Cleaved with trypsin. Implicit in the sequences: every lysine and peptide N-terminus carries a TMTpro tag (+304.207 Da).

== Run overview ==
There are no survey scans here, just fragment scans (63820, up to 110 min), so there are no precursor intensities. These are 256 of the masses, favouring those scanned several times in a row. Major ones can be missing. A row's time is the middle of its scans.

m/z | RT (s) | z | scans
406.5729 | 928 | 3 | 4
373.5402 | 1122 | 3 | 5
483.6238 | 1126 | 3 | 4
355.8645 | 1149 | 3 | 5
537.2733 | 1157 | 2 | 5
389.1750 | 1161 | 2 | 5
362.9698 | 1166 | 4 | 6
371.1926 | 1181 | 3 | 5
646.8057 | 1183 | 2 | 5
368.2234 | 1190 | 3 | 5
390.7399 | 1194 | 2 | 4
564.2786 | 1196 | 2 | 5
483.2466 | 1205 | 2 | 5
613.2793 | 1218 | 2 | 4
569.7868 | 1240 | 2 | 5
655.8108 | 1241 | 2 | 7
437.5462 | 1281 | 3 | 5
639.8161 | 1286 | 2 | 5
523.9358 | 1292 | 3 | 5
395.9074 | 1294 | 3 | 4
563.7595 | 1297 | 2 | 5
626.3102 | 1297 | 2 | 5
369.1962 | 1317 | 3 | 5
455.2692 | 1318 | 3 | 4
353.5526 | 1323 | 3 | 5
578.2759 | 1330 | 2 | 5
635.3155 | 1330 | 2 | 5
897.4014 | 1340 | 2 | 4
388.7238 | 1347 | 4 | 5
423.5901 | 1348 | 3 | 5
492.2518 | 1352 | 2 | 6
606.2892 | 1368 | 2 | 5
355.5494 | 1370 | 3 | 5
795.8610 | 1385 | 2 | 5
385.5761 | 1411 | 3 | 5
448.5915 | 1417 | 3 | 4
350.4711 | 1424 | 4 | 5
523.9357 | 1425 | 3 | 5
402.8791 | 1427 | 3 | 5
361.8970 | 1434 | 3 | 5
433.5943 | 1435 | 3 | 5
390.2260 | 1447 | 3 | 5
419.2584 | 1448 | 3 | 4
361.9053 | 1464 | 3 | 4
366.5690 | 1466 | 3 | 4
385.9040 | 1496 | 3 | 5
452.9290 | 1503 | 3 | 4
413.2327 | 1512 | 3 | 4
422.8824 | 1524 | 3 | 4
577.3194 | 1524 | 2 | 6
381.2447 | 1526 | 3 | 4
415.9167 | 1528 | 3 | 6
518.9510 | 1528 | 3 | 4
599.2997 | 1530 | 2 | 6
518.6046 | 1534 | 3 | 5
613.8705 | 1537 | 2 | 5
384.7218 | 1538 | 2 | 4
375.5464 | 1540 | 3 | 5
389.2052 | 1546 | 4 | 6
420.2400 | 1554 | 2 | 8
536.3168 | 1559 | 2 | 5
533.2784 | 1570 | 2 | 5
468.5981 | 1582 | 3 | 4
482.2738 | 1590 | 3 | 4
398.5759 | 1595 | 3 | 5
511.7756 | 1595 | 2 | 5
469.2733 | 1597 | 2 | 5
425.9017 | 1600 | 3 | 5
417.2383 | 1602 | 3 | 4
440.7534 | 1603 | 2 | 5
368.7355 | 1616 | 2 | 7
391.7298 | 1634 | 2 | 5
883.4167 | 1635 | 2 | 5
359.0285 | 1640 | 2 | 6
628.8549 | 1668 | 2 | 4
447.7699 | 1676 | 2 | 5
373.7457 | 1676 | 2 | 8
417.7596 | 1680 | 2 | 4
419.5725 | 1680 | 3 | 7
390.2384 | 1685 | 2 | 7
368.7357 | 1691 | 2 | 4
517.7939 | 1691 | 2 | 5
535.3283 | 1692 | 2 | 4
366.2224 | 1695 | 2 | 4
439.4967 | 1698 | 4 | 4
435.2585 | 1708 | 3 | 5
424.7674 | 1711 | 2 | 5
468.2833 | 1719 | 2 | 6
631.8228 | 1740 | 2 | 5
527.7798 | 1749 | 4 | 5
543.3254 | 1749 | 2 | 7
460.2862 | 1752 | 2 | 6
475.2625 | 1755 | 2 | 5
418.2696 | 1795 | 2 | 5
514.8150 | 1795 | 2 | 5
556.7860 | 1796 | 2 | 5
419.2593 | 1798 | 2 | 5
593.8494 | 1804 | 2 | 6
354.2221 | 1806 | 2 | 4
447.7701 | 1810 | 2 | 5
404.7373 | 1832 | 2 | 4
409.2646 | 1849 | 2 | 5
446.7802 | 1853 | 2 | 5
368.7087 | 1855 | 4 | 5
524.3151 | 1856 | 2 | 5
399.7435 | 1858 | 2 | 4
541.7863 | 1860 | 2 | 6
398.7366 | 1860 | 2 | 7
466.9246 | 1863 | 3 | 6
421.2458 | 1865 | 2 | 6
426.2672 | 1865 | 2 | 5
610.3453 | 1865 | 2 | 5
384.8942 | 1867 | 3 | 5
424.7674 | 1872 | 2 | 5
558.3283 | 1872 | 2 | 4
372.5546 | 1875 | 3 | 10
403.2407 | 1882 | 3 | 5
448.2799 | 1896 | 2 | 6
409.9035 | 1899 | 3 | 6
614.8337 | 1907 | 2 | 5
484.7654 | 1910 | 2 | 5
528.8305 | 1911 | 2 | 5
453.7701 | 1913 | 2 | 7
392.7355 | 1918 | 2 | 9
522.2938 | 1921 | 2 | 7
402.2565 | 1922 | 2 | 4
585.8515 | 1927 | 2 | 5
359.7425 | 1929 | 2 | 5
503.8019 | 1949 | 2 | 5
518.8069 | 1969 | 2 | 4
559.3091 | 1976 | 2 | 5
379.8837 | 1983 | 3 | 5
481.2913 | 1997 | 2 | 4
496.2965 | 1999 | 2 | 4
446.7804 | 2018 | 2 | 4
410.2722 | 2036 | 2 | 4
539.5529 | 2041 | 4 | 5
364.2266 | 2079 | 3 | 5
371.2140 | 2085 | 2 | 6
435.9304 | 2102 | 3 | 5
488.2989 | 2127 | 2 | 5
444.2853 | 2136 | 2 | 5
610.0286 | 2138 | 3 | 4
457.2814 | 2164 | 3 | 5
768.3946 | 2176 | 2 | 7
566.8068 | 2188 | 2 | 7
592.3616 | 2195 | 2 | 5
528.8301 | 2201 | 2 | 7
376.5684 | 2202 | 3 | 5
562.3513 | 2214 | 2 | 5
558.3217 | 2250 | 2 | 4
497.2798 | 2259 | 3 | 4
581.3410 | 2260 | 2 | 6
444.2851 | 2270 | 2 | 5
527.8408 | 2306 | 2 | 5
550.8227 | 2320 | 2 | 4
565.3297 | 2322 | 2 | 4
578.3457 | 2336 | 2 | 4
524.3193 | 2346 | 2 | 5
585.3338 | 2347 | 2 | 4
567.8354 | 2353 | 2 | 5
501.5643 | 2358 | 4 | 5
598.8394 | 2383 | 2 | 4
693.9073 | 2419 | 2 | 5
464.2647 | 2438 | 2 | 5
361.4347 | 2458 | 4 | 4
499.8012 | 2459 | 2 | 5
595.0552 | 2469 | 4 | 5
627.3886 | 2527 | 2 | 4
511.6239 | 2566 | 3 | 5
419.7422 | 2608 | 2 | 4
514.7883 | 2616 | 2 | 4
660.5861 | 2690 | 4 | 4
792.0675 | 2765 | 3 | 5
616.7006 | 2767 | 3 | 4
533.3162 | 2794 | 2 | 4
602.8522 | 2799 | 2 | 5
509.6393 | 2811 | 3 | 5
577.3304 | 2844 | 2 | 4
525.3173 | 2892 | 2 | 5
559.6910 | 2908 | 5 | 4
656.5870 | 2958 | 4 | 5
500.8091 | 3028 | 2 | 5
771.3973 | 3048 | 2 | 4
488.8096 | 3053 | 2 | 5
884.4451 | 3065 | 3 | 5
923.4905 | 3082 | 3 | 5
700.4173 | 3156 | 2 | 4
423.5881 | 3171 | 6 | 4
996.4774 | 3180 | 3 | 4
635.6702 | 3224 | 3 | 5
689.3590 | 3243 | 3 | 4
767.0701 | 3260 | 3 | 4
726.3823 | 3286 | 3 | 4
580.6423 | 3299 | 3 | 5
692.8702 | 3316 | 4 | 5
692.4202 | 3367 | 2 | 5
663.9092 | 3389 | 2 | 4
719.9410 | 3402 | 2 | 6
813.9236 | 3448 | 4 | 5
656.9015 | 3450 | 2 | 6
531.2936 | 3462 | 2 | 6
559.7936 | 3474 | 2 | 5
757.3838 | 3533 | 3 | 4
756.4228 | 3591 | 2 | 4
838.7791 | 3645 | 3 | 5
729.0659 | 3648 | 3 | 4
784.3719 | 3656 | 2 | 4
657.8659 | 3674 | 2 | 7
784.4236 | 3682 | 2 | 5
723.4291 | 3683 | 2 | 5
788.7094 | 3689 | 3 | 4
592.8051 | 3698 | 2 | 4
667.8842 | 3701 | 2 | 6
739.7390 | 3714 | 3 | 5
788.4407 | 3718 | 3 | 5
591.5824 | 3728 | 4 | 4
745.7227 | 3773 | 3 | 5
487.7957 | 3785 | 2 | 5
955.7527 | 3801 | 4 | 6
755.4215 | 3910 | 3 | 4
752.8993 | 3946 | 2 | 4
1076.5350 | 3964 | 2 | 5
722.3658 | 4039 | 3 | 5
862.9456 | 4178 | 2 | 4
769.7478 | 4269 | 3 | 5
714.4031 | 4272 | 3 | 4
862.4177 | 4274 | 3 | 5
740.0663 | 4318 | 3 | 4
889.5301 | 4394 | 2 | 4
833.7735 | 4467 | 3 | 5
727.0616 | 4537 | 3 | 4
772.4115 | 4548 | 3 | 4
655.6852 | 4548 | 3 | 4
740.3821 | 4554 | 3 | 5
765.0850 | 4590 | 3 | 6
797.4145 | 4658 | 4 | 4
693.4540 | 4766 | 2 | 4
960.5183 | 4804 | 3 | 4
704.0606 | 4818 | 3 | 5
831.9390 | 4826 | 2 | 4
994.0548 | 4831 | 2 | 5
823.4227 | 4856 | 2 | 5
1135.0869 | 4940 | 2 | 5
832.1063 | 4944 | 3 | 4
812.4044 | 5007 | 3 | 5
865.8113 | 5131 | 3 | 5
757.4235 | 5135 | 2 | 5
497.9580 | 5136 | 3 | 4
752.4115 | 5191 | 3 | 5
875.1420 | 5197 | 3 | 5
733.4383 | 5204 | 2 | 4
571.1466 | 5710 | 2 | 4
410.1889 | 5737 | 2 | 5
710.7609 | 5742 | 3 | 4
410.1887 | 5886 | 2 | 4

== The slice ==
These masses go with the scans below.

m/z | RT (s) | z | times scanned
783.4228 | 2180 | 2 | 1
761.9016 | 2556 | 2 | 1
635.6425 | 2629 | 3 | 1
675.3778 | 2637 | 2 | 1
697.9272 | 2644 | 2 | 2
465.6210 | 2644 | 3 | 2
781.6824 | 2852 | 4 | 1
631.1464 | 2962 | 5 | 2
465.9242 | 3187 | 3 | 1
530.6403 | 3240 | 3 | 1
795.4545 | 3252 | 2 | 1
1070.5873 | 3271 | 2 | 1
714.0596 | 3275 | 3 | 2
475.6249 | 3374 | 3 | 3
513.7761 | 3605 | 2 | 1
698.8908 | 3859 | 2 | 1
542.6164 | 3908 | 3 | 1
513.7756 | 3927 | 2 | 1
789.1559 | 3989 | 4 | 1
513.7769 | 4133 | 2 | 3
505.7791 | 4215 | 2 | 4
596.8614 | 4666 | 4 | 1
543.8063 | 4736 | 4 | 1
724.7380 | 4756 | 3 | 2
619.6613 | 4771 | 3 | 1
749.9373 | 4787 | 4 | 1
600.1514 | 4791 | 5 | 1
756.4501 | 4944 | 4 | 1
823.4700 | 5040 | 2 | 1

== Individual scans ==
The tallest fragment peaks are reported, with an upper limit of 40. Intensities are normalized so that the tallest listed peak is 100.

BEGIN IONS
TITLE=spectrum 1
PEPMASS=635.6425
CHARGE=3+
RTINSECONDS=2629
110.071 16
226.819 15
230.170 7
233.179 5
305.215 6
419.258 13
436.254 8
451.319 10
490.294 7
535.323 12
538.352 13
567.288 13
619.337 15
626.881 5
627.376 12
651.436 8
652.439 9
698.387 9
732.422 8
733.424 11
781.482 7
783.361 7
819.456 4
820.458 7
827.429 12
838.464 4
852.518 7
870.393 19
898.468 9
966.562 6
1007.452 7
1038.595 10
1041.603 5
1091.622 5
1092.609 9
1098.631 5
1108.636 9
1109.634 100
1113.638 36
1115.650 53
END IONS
Peptide candidates:
#1 MVYEAHSTDYQTR, very high, 99%
Marked peaks:
- y4, 567.288
- y6, 783.361
- y7, 870.393
- y8, 1007.452
- b1, 436.254
- b2, 535.323
- b3, 698.387
- b4, 827.429
- b5, 898.468
- H immonium, 110.071
- whole tag, 305.215

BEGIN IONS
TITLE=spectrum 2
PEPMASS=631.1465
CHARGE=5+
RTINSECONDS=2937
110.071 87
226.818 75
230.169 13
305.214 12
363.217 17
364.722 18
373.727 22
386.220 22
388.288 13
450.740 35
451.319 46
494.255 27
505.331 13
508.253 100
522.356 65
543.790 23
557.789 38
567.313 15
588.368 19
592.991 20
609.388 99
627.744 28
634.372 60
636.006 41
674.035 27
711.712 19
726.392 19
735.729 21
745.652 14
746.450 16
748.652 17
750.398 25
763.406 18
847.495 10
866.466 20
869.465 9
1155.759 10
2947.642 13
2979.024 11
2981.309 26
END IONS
Peptide candidates:
#1 TVT[Formyl]HEDVTKEELGGATTHSAK, high, 85%
#2 something else, very low, 15%
Marked peaks:
- y1, 451.319
- y2, 522.356
- y3, 609.388
- y4, 746.450
- y4++, 373.727
- y5, 847.495
- y9++, 567.313
- b2, 505.331
- b3, 634.372
- b4++, 386.220
- b5++, 450.740
- b6++, 508.253
- b7++, 557.789
- b10+++, 592.991
- b11+++, 636.006
- b14+++, 711.712
- y4-H2O++, 364.722
- precursor-NH3^5, 627.744
- H immonium, 110.071
- whole tag, 305.214

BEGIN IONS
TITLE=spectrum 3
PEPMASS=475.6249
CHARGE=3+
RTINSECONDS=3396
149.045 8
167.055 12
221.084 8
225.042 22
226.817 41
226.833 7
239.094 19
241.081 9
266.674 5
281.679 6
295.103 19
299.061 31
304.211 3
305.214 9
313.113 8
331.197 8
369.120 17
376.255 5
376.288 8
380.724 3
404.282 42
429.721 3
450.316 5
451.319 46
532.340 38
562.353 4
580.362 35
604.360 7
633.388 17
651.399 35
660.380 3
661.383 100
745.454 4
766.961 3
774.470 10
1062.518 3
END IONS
Peptide candidates:
#1 VQELAEK, very high, 99%
Marked peaks:
- y1, 451.319
- y2, 580.362
- y3, 651.399
- b1, 404.282
- b2, 532.340
- b3, 661.383
- b4, 774.470
- y2-H2O, 562.353
- y2-H2O++, 281.679
- a1, 376.288
- a3, 633.388
- whole tag, 305.214

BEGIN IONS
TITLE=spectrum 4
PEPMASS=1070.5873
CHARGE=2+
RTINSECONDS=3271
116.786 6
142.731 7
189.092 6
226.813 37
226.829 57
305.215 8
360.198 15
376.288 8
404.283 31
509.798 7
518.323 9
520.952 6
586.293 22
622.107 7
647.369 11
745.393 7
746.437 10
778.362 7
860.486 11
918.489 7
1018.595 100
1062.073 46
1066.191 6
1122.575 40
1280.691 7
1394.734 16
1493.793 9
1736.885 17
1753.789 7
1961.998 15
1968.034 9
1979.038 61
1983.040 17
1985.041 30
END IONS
Peptide candidates:
#1 VNEVNFDKPENAR, very high, 99%
Marked peaks:
- y3, 360.198
- y5, 586.293
- y6, 1018.595
- y6++, 509.798
- y8, 1280.691
- y9, 1394.734
- y10, 1493.793
- y12, 1736.885
- b1, 404.283
- b2, 518.323
- b3, 647.369
- b4, 746.437
- b5, 860.486
- b7, 1122.575
- a1, 376.288
- precursor-NH3++, 1062.073
- whole tag, 305.215

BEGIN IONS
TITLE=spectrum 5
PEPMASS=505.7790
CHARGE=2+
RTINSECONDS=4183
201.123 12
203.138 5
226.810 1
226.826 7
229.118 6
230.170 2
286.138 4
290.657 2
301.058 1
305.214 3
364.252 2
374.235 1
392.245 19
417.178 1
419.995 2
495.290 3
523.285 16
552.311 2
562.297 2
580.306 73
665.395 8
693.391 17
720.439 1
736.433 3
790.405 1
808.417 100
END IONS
Peptide candidates:
#1 SMGIDIA, moderate, 70%
#2 something else, very low, 30%
Marked peaks:
- y2, 203.138
- b1, 392.245
- b2, 523.285
- b3, 580.306
- b4, 693.391
- b5, 808.417
- b3-H2O, 562.297
- b5-H2O, 790.405
- a1, 364.252
- a2, 495.290
- a3, 552.311
- a4, 665.395
- int. ID-CO, 201.123
- int. ID, 229.118
- int. GID, 286.138
- int. MGID, 417.178
- whole tag, 305.214

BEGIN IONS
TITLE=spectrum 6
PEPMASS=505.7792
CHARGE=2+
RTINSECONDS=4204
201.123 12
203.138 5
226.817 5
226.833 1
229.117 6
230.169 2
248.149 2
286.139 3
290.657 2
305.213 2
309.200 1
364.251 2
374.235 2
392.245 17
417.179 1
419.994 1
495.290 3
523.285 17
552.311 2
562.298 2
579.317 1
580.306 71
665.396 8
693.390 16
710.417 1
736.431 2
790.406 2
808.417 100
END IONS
Peptide candidates:
#1 SMGIDIA, moderate, 75%
#2 something else, very low, 25%
Marked peaks:
- y2, 203.138
- b1, 392.245
- b2, 523.285
- b3, 580.306
- b4, 693.390
- b5, 808.417
- b3-H2O, 562.298
- b5-H2O, 790.406
- a1, 364.251
- a2, 495.290
- a3, 552.311
- a4, 665.396
- int. ID-CO, 201.123
- int. ID, 229.117
- int. GID, 286.139
- int. MGID, 417.179
- whole tag, 305.213

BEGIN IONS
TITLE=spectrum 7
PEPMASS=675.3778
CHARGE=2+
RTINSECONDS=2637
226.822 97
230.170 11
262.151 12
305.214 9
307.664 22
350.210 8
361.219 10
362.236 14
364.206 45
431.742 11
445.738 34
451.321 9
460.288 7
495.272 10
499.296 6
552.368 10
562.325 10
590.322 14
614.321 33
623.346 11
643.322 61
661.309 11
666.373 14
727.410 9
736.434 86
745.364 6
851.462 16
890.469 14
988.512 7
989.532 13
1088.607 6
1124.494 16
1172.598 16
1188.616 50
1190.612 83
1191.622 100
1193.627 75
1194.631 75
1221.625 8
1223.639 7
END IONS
Peptide candidates:
#1 GHDLYVVSR, very high, 99%
Marked peaks:
- y2, 262.151
- y3, 361.219
- y4, 460.288
- y5, 623.346
- y6, 736.434
- y7, 851.462
- y8, 988.512
- b1, 362.236
- b2, 499.296
- b3, 614.321
- b4, 727.410
- b4++, 364.206
- b5, 890.469
- b5++, 445.738
- b6, 989.532
- b6++, 495.272
- b7, 1088.607
- precursor-H2O++, 666.373
- whole tag, 305.214

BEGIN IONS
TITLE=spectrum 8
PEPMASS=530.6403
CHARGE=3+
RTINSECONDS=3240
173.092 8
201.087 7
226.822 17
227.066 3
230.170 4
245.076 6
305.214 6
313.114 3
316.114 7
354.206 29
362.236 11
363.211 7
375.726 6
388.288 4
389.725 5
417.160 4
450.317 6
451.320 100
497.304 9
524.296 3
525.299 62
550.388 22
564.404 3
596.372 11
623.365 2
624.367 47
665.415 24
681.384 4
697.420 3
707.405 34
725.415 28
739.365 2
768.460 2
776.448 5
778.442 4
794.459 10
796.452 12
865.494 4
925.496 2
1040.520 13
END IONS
Peptide candidates:
#1 GYVTAEDVK, very high, 99%
Marked peaks:
- y1, 451.320
- y2, 550.388
- y3, 665.415
- y4, 794.459
- y5, 865.494
- b1, 362.236
- b2, 525.299
- b3, 624.367
- b4, 725.415
- b5, 796.452
- b6, 925.496
- b7, 1040.520
- y4-H2O, 776.448
- b4-H2O, 707.405
- b5-H2O, 778.442
- a2, 497.304
- a3, 596.372
- a4, 697.420
- a5, 768.460
- int. TA, 173.092
- int. AE, 201.087
- int. ED-H2O, 227.066
- int. ED, 245.076
- int. AED, 316.114
- int. TAED, 417.160
- whole tag, 305.214

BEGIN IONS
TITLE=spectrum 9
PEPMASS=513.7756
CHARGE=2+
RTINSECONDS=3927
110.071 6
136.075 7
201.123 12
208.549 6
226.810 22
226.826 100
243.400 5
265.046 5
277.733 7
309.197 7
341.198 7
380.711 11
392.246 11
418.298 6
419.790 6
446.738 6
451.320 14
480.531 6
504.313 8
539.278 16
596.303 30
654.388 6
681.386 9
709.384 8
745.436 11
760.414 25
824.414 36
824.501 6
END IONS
Peptide candidates:
#1 SM[Oxidation]GIDIA, moderate, 75%
#2 something else, very low, 25%
Marked peaks:
- b1, 392.246
- b2, 539.278
- b3, 596.303
- b4, 709.384
- b5, 824.414
- b5-CH4SO, 760.414

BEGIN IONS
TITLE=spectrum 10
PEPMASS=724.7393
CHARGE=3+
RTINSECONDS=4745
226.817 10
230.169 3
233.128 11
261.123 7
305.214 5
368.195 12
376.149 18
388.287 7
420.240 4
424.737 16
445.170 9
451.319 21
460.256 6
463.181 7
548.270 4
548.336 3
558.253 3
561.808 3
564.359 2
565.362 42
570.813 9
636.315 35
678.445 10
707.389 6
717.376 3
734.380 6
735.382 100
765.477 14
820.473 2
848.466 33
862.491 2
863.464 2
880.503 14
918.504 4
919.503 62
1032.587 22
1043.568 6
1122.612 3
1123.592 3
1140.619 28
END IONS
Peptide candidates:
#1 DSEVIALPYDSLNK, very high, 99%
Marked peaks:
- y1, 451.319
- y2, 565.362
- y3, 678.445
- y4, 765.477
- y5, 880.503
- y6, 1043.568
- y7, 1140.619
- y7++, 570.813
- b1, 420.240
- b3, 636.315
- b4, 735.382
- b5, 848.466
- b6, 919.503
- b7, 1032.587
- y2-NH3, 548.336
- y5-H2O, 862.491
- y7-H2O, 1122.612
- y7-NH3, 1123.592
- y7-H2O++, 561.808
- b4-H2O, 717.376
- a4, 707.389
- a5, 820.473
- int. PY-CO, 233.128
- int. PY, 261.123
- int. PYD, 376.149
- int. PYDS, 463.181
- whole tag, 305.214

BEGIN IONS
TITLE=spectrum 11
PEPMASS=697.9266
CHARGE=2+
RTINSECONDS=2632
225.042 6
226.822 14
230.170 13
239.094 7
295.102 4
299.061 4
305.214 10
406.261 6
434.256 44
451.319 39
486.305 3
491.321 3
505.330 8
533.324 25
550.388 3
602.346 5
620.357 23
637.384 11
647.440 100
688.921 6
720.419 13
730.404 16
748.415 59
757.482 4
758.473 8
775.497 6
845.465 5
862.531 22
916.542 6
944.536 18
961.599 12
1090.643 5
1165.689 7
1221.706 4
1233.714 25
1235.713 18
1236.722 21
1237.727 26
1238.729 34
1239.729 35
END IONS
Peptide candidates:
#1 EVSQPVK, very high, 99%
Marked peaks:
- y1, 451.319
- y2, 550.388
- y3, 647.440
- y4, 775.497
- y5, 862.531
- y6, 961.599
- b1, 434.256
- b2, 533.324
- b3, 620.357
- b4, 748.415
- b5, 845.465
- b6, 944.536
- y4-NH3, 758.473
- b3-H2O, 602.346
- b4-H2O, 730.404
- a1, 406.261
- a2, 505.330
- a4, 720.419
- a6, 916.542
- precursor-H2O++, 688.921
- whole tag, 305.214

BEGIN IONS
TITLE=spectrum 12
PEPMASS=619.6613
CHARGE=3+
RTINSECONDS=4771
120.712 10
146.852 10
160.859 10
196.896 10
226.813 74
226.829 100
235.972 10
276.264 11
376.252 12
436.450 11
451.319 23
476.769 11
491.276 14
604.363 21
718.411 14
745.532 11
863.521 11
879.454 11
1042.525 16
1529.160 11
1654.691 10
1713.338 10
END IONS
Peptide candidates:
#1 ADLNPYDESIFIR, high, 95%
Marked peaks:
- y7, 879.454
- y8, 1042.525
- b1, 376.252
- b2, 491.276
- b3, 604.363
- b4, 718.411

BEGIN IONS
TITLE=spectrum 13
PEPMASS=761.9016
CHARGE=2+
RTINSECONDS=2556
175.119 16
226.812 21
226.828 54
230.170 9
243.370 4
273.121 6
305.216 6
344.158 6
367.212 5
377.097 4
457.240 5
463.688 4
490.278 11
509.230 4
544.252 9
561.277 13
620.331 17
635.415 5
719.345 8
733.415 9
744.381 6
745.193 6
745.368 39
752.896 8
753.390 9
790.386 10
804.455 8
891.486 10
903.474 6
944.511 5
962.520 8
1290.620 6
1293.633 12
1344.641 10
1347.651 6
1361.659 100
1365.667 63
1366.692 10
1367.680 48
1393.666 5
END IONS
Peptide candidates:
#1 GSGNIASAPAMSR, very high, 99%
Marked peaks:
- y1, 175.119
- y5, 561.277
- y7, 719.345
- y8, 790.386
- y9, 903.474
- b4, 620.331
- b5, 733.415
- b6, 804.455
- b7, 891.486
- b8, 962.520
- y5-NH3, 544.252
- b8-H2O, 944.511
- precursor-H2O++, 752.896
- precursor-NH3++, 753.390
- whole tag, 305.216

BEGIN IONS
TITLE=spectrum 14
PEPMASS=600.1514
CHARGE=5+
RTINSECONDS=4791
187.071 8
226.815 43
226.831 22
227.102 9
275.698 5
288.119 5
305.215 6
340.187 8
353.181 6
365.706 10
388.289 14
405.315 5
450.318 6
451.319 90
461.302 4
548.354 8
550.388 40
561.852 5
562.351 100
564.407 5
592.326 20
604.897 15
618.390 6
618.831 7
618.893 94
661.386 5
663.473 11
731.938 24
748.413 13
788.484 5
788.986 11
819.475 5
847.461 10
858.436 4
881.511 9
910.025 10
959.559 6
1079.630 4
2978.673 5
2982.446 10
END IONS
Peptide candidates:
#1 ATDVKLPELGEGVTEGELVK, very high, 99%
Marked peaks:
- y1, 451.319
- y2, 550.388
- y2++, 275.698
- y3, 663.473
- y7, 1079.630
- b3, 592.326
- b5++, 562.351
- b6++, 618.893
- b8++, 731.938
- b9++, 788.484
- b11++, 881.511
- b12++, 910.025
- b13++, 959.559
- int. GE, 187.071
- int. PE, 227.102
- int. TEG, 288.119
- int. LPE, 340.187
- whole tag, 305.215

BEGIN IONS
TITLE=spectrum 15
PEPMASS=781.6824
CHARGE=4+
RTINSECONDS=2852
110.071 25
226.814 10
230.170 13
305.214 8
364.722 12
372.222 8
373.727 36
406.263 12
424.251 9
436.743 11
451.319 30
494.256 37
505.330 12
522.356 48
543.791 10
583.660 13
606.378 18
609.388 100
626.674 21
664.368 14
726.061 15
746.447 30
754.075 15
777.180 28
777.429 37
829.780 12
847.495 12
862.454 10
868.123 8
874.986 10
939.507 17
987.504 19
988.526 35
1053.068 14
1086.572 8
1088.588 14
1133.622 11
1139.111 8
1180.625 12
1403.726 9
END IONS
Relative to scan 2, this peptide measures about 28.00 Da lighter. Shared peaks include scan 2's b2, y1, y2, y3, y4, y4++ and y5. Moved by the same mass, divided by the ion's charge: scan 2's b3 to 606.378, b4++ to 372.222, b5++ to 436.743, b6++ to 494.256, b7++ to 543.791.
Peptide candidates:
#1 TVTHEDVTKEELGGATTHSAK, very high, 99%
Marked peaks:
- y1, 451.319
- y2, 522.356
- y3, 609.388
- y4, 746.447
- y4++, 373.727
- y5, 847.495
- y5++, 424.251
- y9, 1133.622
- b1, 406.263
- b2, 505.330
- b3, 606.378
- b4++, 372.222
- b5++, 436.743
- b6, 987.504
- b6++, 494.256
- b7, 1086.572
- b7++, 543.791
- b10++, 874.986
- b10+++, 583.660
- b11++, 939.507
- b11+++, 626.674
- b12+++, 664.368
- b14++, 1053.068
- b15++, 1088.588
- b15+++, 726.061
- b16++, 1139.111
- b19+++, 868.123
- y4-H2O++, 364.722
- b17-H2O++, 1180.625
- precursor-H2O++++, 777.180
- precursor-NH3++++, 777.429
- H immonium, 110.071
- whole tag, 305.214

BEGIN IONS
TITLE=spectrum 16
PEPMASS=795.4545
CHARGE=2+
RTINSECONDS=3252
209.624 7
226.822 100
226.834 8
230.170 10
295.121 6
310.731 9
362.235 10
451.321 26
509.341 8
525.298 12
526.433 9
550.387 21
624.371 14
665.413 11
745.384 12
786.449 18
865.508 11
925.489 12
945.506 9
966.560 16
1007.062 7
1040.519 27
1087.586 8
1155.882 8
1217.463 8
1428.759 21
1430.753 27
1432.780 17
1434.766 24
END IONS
Same neutral mass as scan 8, in a different charge state and at about the same time. Shared peaks include scan 8's b2, b3, b6, b7, y1, y2, y3 and y5.
Peptide candidates:
#1 GYVTAEDVK, very high, 99%
Marked peaks:
- y1, 451.321
- y2, 550.387
- y3, 665.413
- y5, 865.508
- b1, 362.235
- b2, 525.298
- b3, 624.371
- b6, 925.489
- b7, 1040.519
- precursor-H2O++, 786.449

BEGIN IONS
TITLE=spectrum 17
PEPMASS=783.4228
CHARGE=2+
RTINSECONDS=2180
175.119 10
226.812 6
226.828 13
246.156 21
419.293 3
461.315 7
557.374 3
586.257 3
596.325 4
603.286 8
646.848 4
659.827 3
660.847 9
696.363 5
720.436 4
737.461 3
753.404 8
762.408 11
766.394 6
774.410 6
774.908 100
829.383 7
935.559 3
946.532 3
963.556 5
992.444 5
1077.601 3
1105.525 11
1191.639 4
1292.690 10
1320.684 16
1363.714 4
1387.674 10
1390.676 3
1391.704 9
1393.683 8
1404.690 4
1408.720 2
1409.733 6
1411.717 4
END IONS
Peptide candidates:
#1 RLYPENNEAR, very high, 99%
Marked peaks:
- y1, 175.119
- y2, 246.156
- y5, 603.286
- y7, 829.383
- y8, 992.444
- y9, 1105.525
- b1, 461.315
- b3, 737.461
- b5, 963.556
- b6, 1077.601
- b7, 1191.639
- b7++, 596.325
- b8, 1320.684
- b8++, 660.847
- b9++, 696.363
- y5-NH3, 586.257
- b2-NH3, 557.374
- b3-NH3, 720.436
- b5-NH3, 946.532
- a5, 935.559
- a8, 1292.690
- precursor-H2O++, 774.410
- precursor-NH3++, 774.908

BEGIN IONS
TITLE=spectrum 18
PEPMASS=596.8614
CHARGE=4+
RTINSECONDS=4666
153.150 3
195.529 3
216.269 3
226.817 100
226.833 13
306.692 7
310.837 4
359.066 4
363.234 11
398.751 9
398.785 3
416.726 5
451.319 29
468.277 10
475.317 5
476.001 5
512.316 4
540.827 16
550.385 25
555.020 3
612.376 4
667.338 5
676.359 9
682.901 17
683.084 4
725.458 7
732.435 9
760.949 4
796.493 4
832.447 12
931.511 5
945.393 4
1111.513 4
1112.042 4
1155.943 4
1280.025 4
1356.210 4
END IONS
Peptide candidates:
#1 GIHIAVQGLGNVGSNLVK, moderate, 65%
#2 GLHIAVQGLGNVGSNLVK, very low, 35%
Marked peaks (best match):
- y1, 451.319
- y2, 550.385
- b2, 475.317
- b3, 612.376
- b3++, 306.692
- b4, 725.458
- b4++, 363.234
- b5, 796.493
- b5++, 398.751
- b7++, 512.316
- b8++, 540.827
- b11++, 682.901
- b12++, 732.435
- b13++, 760.949

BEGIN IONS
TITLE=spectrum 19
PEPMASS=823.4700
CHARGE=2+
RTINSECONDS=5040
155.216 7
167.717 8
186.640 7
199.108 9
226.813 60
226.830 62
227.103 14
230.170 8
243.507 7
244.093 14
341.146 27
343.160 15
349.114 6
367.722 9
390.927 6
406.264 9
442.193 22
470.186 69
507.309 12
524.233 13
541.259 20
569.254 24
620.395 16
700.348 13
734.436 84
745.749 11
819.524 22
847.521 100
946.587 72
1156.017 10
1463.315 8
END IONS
Peptide candidates:
#1 TTINLVPENEVL, very high, 99%
Marked peaks:
- y6, 700.348
- b1, 406.264
- b2, 507.309
- b3, 620.395
- b4, 734.436
- b5, 847.521
- b6, 946.587
- a5, 819.524
- int. PE-CO, 199.108
- int. PE, 227.103
- int. EN, 244.093
- int. PEN, 341.146
- int. NEV, 343.160
- int. PENE, 470.186
- int. PENEV, 569.254

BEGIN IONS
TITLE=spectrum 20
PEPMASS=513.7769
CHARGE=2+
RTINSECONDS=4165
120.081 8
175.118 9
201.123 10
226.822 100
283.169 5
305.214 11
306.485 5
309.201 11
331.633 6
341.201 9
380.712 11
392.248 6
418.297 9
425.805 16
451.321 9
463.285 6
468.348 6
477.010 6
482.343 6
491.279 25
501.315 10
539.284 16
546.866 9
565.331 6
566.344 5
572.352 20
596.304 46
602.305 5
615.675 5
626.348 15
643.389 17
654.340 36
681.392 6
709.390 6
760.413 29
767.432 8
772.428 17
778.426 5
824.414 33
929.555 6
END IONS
Peptide candidates:
#1 SM[Oxidation]GIDIA, moderate, 65%
#2 something else, very low, 35%
Marked peaks:
- b1, 392.248
- b2, 539.284
- b3, 596.304
- b4, 709.390
- b5, 824.414
- b5-CH4SO, 760.413
- a4, 681.392
- whole tag, 305.214
Probable co-eluting peptide: GEYIEAAVNLR (3+, m/z 513.62): y1 175.118, b2 491.279, y4 501.315, y5 572.352, y6 643.389, b3 654.340, b4 767.432, y7 772.428

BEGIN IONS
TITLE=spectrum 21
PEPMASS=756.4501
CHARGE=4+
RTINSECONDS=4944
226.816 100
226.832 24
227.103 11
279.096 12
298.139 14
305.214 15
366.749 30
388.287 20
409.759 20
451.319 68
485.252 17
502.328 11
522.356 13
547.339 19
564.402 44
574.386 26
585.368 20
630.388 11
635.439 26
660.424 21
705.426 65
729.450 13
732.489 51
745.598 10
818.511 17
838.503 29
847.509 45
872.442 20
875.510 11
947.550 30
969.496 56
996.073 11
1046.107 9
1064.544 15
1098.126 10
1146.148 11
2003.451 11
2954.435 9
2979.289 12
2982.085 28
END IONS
Peptide candidates:
#1 IGVMIEVGASKPEAVSNPALK, very high, 99%
Marked peaks:
- y1, 451.319
- y2, 564.402
- y3, 635.439
- y4, 732.489
- y4++, 366.749
- b3, 574.386
- b4, 705.426
- b5, 818.511
- b6, 947.550
- b11++, 847.509
- b14++, 996.073
- b17++, 1146.148
- b11-H2O++, 838.503
- int. PE, 227.103
- int. PEA, 298.139
- whole tag, 305.214
Probable co-eluting peptide: ELLSQYDFPGDDTPIVR (3+, m/z 757.06): b2 547.339, y5 585.368, b3 660.424, y8 872.442, b5 875.510, y9 969.496

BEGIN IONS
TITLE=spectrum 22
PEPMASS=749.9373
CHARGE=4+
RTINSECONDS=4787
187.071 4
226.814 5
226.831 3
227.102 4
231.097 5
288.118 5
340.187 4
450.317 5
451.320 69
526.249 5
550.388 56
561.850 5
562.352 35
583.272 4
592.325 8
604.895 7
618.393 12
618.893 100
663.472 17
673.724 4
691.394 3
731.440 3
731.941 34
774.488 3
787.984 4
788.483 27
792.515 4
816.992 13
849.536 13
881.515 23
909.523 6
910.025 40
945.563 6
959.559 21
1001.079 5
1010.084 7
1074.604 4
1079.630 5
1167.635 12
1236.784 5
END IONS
The same neutral mass as scan 14, in a different charge state and at about the same time. The peaks in common include scan 14's b9++, b11++, b12++, b13++, y1, y2, y3 and y7.
Peptide candidates:
#1 ATDVKLPELGEGVTEGELVK, very high, 99%
Marked peaks:
- y1, 451.320
- y2, 550.388
- y3, 663.472
- y4, 792.515
- y5, 849.536
- y7, 1079.630
- b3, 592.325
- b4, 691.394
- b5++, 562.352
- b6, 1236.784
- b6++, 618.893
- b8++, 731.941
- b9++, 788.483
- b10++, 816.992
- b11++, 881.515
- b12++, 910.025
- b13++, 959.559
- b14++, 1010.084
- b15++, 1074.604
- b17++, 1167.635
- b14-H2O++, 1001.079
- int. GE, 187.071
- int. PE, 227.102
- int. TE, 231.097
- int. TEG, 288.118
- int. LPE, 340.187
- int. PELGE, 526.249
- int. PELGEG, 583.272

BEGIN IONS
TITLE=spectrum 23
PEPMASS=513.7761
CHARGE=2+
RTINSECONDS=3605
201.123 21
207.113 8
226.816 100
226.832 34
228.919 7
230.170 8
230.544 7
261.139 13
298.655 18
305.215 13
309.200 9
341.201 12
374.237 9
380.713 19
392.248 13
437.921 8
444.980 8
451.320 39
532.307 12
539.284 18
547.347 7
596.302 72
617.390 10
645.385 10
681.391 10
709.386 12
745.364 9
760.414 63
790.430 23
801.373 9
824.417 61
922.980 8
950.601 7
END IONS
Peptide candidates:
#1 SM[Oxidation]GIDIA, moderate, 70%
#2 something else, very low, 30%
Marked peaks:
- b1, 392.248
- b2, 539.284
- b3, 596.302
- b4, 709.386
- b5, 824.417
- b3-CH4SO, 532.307
- b5-CH4SO, 760.414
- a4, 681.391
- whole tag, 305.215

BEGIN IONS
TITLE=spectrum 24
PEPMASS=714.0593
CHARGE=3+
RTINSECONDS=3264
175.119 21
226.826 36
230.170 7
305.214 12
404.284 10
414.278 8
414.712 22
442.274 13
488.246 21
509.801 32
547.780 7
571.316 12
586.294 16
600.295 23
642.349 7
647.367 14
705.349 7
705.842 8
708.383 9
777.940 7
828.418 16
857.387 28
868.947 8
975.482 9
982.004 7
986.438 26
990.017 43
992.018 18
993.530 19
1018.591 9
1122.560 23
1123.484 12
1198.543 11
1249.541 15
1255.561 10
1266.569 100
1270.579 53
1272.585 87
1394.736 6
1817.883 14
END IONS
Same neutral mass as scan 4, in a different charge state and at about the same time. Recurring here: that scan's b1, b3, y5, y6, y6++ and y9.
Peptide candidates:
#1 VNEVNFDKPENAR, very high, 99%
Marked peaks:
- y1, 175.119
- y5, 586.294
- y6, 1018.591
- y6++, 509.801
- y9, 1394.736
- y12++, 868.947
- b1, 404.284
- b3, 647.367
- b8++, 777.940
- precursor-NH3+++, 708.383
- whole tag, 305.214

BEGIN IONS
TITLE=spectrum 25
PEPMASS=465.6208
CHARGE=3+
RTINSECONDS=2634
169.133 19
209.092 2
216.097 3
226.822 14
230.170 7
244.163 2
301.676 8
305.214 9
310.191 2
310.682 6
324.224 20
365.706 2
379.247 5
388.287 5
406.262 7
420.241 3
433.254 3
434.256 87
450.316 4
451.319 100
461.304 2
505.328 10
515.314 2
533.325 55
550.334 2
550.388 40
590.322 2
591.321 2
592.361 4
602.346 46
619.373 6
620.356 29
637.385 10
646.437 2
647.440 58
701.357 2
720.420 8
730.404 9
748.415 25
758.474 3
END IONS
The same neutral mass as scan 11, at another charge and at about the same time. The peaks in common include that scan's b1, b2, b3, b4, y1, y2 and y3.
Peptide candidates:
#1 EVSQPVK, very high, 99%
Marked peaks:
- y1, 451.319
- y2, 550.388
- y3, 647.440
- y3++, 324.224
- b1, 434.256
- b2, 533.325
- b3, 620.356
- b4, 748.415
- y4-NH3, 758.474
- b2-H2O, 515.314
- b3-H2O, 602.346
- b4-H2O, 730.404
- a1, 406.262
- a2, 505.328
- a3, 592.361
- a4, 720.420
- int. SQ, 216.097
- whole tag, 305.214

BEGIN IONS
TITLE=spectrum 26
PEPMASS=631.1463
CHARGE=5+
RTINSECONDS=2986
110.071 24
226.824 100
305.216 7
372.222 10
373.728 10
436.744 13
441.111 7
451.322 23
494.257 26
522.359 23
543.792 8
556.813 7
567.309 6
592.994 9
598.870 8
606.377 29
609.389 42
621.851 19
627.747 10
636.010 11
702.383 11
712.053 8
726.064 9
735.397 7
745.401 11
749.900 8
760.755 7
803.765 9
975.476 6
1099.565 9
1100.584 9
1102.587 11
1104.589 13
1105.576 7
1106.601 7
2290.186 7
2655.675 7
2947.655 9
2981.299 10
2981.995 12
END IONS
Peptide candidates: no confident match

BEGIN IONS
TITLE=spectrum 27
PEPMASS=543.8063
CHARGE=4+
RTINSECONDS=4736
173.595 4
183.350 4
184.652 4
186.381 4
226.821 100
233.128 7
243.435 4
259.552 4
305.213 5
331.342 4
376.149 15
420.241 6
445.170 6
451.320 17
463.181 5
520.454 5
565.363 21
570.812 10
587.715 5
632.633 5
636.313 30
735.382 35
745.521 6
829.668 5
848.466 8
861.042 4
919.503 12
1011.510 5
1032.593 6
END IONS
The same neutral mass as scan 10, in a different charge state and at about the same time. Shared peaks include that scan's b3, b4, b5, b6, b7, y1, y2 and y7++.
Peptide candidates:
#1 DSEVIALPYDSLNK, very high, 99%
Marked peaks:
- y1, 451.320
- y2, 565.363
- y7++, 570.812
- b1, 420.241
- b3, 636.313
- b4, 735.382
- b5, 848.466
- b6, 919.503
- b7, 1032.593
- int. PYD, 376.149
- int. PYDS, 463.181
- whole tag, 305.213

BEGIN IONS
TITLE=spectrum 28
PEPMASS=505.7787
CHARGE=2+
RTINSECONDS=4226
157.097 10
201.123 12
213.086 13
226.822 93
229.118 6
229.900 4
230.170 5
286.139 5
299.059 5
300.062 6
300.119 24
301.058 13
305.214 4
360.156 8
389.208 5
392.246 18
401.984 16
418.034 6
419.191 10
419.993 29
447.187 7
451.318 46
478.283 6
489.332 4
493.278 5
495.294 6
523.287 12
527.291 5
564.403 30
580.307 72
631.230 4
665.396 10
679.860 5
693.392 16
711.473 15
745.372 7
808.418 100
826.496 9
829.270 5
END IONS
Peptide candidates:
#1 SMGIDIA, low, 40%
#2 something else, low, 60%
Marked peaks:
- b1, 392.246
- b2, 523.287
- b3, 580.307
- b4, 693.392
- b5, 808.418
- a2, 495.294
- a4, 665.396
- int. GID, 286.139
- whole tag, 305.214

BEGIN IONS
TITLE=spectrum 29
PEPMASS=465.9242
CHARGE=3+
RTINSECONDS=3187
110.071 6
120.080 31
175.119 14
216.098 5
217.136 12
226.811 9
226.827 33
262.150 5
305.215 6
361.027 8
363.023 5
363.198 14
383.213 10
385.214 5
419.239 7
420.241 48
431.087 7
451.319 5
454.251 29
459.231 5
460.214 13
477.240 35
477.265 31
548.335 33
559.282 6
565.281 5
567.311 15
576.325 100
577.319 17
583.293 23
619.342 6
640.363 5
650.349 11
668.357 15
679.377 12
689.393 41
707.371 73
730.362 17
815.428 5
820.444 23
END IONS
Peptide candidates:
#1 N[Deamidated]GVMIVNTSR, very high, 99%
Marked peaks:
- y1, 175.119
- y2, 262.150
- y3, 363.198
- y4, 477.240
- y6, 689.393
- b1, 420.241
- b2, 477.265
- b3, 576.325
- b4, 707.371
- y4-H2O, 459.231
- y4-NH3, 460.214
- y5-NH3, 559.282
- a3, 548.335
- a4, 679.377
- int. NT, 216.098
- whole tag, 305.215

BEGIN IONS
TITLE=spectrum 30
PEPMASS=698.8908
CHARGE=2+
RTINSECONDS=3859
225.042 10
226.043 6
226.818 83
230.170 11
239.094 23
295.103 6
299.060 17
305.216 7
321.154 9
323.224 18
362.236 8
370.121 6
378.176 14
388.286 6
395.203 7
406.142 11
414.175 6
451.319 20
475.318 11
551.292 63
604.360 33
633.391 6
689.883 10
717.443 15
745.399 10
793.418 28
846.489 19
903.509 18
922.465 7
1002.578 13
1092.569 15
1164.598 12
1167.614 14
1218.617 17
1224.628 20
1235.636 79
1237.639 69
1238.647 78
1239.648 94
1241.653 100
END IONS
Peptide candidates:
#1 GLELQ[Deamidated]GVGYR, very high, 99%
Marked peaks:
- y3, 395.203
- y5, 551.292
- y7, 793.418
- y8, 922.465
- b1, 362.236
- b2, 475.318
- b3, 604.360
- b4, 717.443
- b5, 846.489
- b6, 903.509
- b7, 1002.578
- y2-NH3, 321.154
- y3-NH3, 378.176
- precursor-H2O++, 689.883
- whole tag, 305.216

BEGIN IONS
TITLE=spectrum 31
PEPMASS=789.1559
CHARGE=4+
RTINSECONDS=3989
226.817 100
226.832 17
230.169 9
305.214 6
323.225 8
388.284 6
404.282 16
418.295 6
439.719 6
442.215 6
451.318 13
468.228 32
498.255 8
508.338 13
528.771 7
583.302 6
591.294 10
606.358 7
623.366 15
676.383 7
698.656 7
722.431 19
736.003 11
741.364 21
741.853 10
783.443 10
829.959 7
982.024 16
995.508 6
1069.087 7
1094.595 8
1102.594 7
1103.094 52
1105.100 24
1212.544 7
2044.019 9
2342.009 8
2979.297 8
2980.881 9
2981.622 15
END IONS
Peptide candidates:
#1 YDSAHGVFNADVSTEGHNLIVN[Deamidated]GK, high, 90%
Marked peaks:
- y1, 451.318
- y2, 508.338
- y3, 623.366
- y4, 722.431
- b2, 583.302
- b4, 741.364
- b5++, 439.719
- b6++, 468.228
- b8++, 591.294
- b18+++, 736.003
- whole tag, 305.214

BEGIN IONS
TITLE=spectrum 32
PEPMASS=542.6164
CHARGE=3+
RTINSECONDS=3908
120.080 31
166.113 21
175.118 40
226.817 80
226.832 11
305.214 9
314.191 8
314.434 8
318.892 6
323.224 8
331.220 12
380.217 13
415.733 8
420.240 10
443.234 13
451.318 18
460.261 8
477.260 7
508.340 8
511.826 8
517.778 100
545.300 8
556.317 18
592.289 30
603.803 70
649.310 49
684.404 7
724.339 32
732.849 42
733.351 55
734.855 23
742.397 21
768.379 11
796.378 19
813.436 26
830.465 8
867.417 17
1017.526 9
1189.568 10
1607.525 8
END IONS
Peptide candidates:
#1 DGDGFAWIERR, high, 85%
#2 DGDGFAWLERR, very low, 10%
Marked peaks (best match):
- y1, 175.118
- y2, 331.220
- y2++, 166.113
- y3, 460.261
- y5++, 380.217
- y6, 830.465
- y6++, 415.733
- y8++, 517.778
- y10++, 603.803
- b1, 420.240
- b2, 477.260
- b3, 592.289
- b4, 649.310
- b5, 796.378
- b6, 867.417
- y2-NH3, 314.191
- y3-NH3, 443.234
- y4-NH3, 556.317
- y5-NH3, 742.397
- y6-NH3, 813.436
- y8-NH3, 1017.526
- y10-NH3, 1189.568
- a5, 768.379
- F immonium, 120.080
- whole tag, 305.214

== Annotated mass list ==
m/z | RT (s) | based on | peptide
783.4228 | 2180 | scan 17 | RLYPENNEAR
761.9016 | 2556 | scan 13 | GSGNIASAPAMSR
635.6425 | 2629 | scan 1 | MVYEAHSTDYQTR
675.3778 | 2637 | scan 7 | GHDLYVVSR
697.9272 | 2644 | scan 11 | EVSQPVK
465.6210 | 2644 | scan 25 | EVSQPVK
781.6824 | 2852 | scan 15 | TVTHEDVTKEELGGATTHSAK
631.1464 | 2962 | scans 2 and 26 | TVT[Formyl]HEDVTKEELGGATTHSAK
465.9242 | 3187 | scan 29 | N[Deamidated]GVMIVNTSR
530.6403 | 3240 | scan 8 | GYVTAEDVK
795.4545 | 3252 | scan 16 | GYVTAEDVK
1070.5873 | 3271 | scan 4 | VNEVNFDKPENAR
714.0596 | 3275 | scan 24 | VNEVNFDKPENAR
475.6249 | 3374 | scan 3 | VQELAEK
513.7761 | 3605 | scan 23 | SM[Oxidation]GIDIA (uncertain)
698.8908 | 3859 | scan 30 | GLELQ[Deamidated]GVGYR
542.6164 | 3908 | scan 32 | DGDGFAWIERR
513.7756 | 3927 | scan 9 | SM[Oxidation]GIDIA (uncertain)
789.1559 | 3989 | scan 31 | YDSAHGVFNADVSTEGHNLIVN[Deamidated]GK
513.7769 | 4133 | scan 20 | SM[Oxidation]GIDIA (uncertain)
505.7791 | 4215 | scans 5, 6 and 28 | SMGIDIA (uncertain)
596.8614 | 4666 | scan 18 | GIHIAVQGLGNVGSNLVK (I or L uncertain)
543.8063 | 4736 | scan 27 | DSEVIALPYDSLNK
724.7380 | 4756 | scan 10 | DSEVIALPYDSLNK
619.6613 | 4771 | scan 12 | ADLNPYDESIFIR
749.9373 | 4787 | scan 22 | ATDVKLPELGEGVTEGELVK
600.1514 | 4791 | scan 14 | ATDVKLPELGEGVTEGELVK
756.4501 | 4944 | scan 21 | IGVMIEVGASKPEAVSNPALK
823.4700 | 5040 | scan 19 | TTINLVPENEVL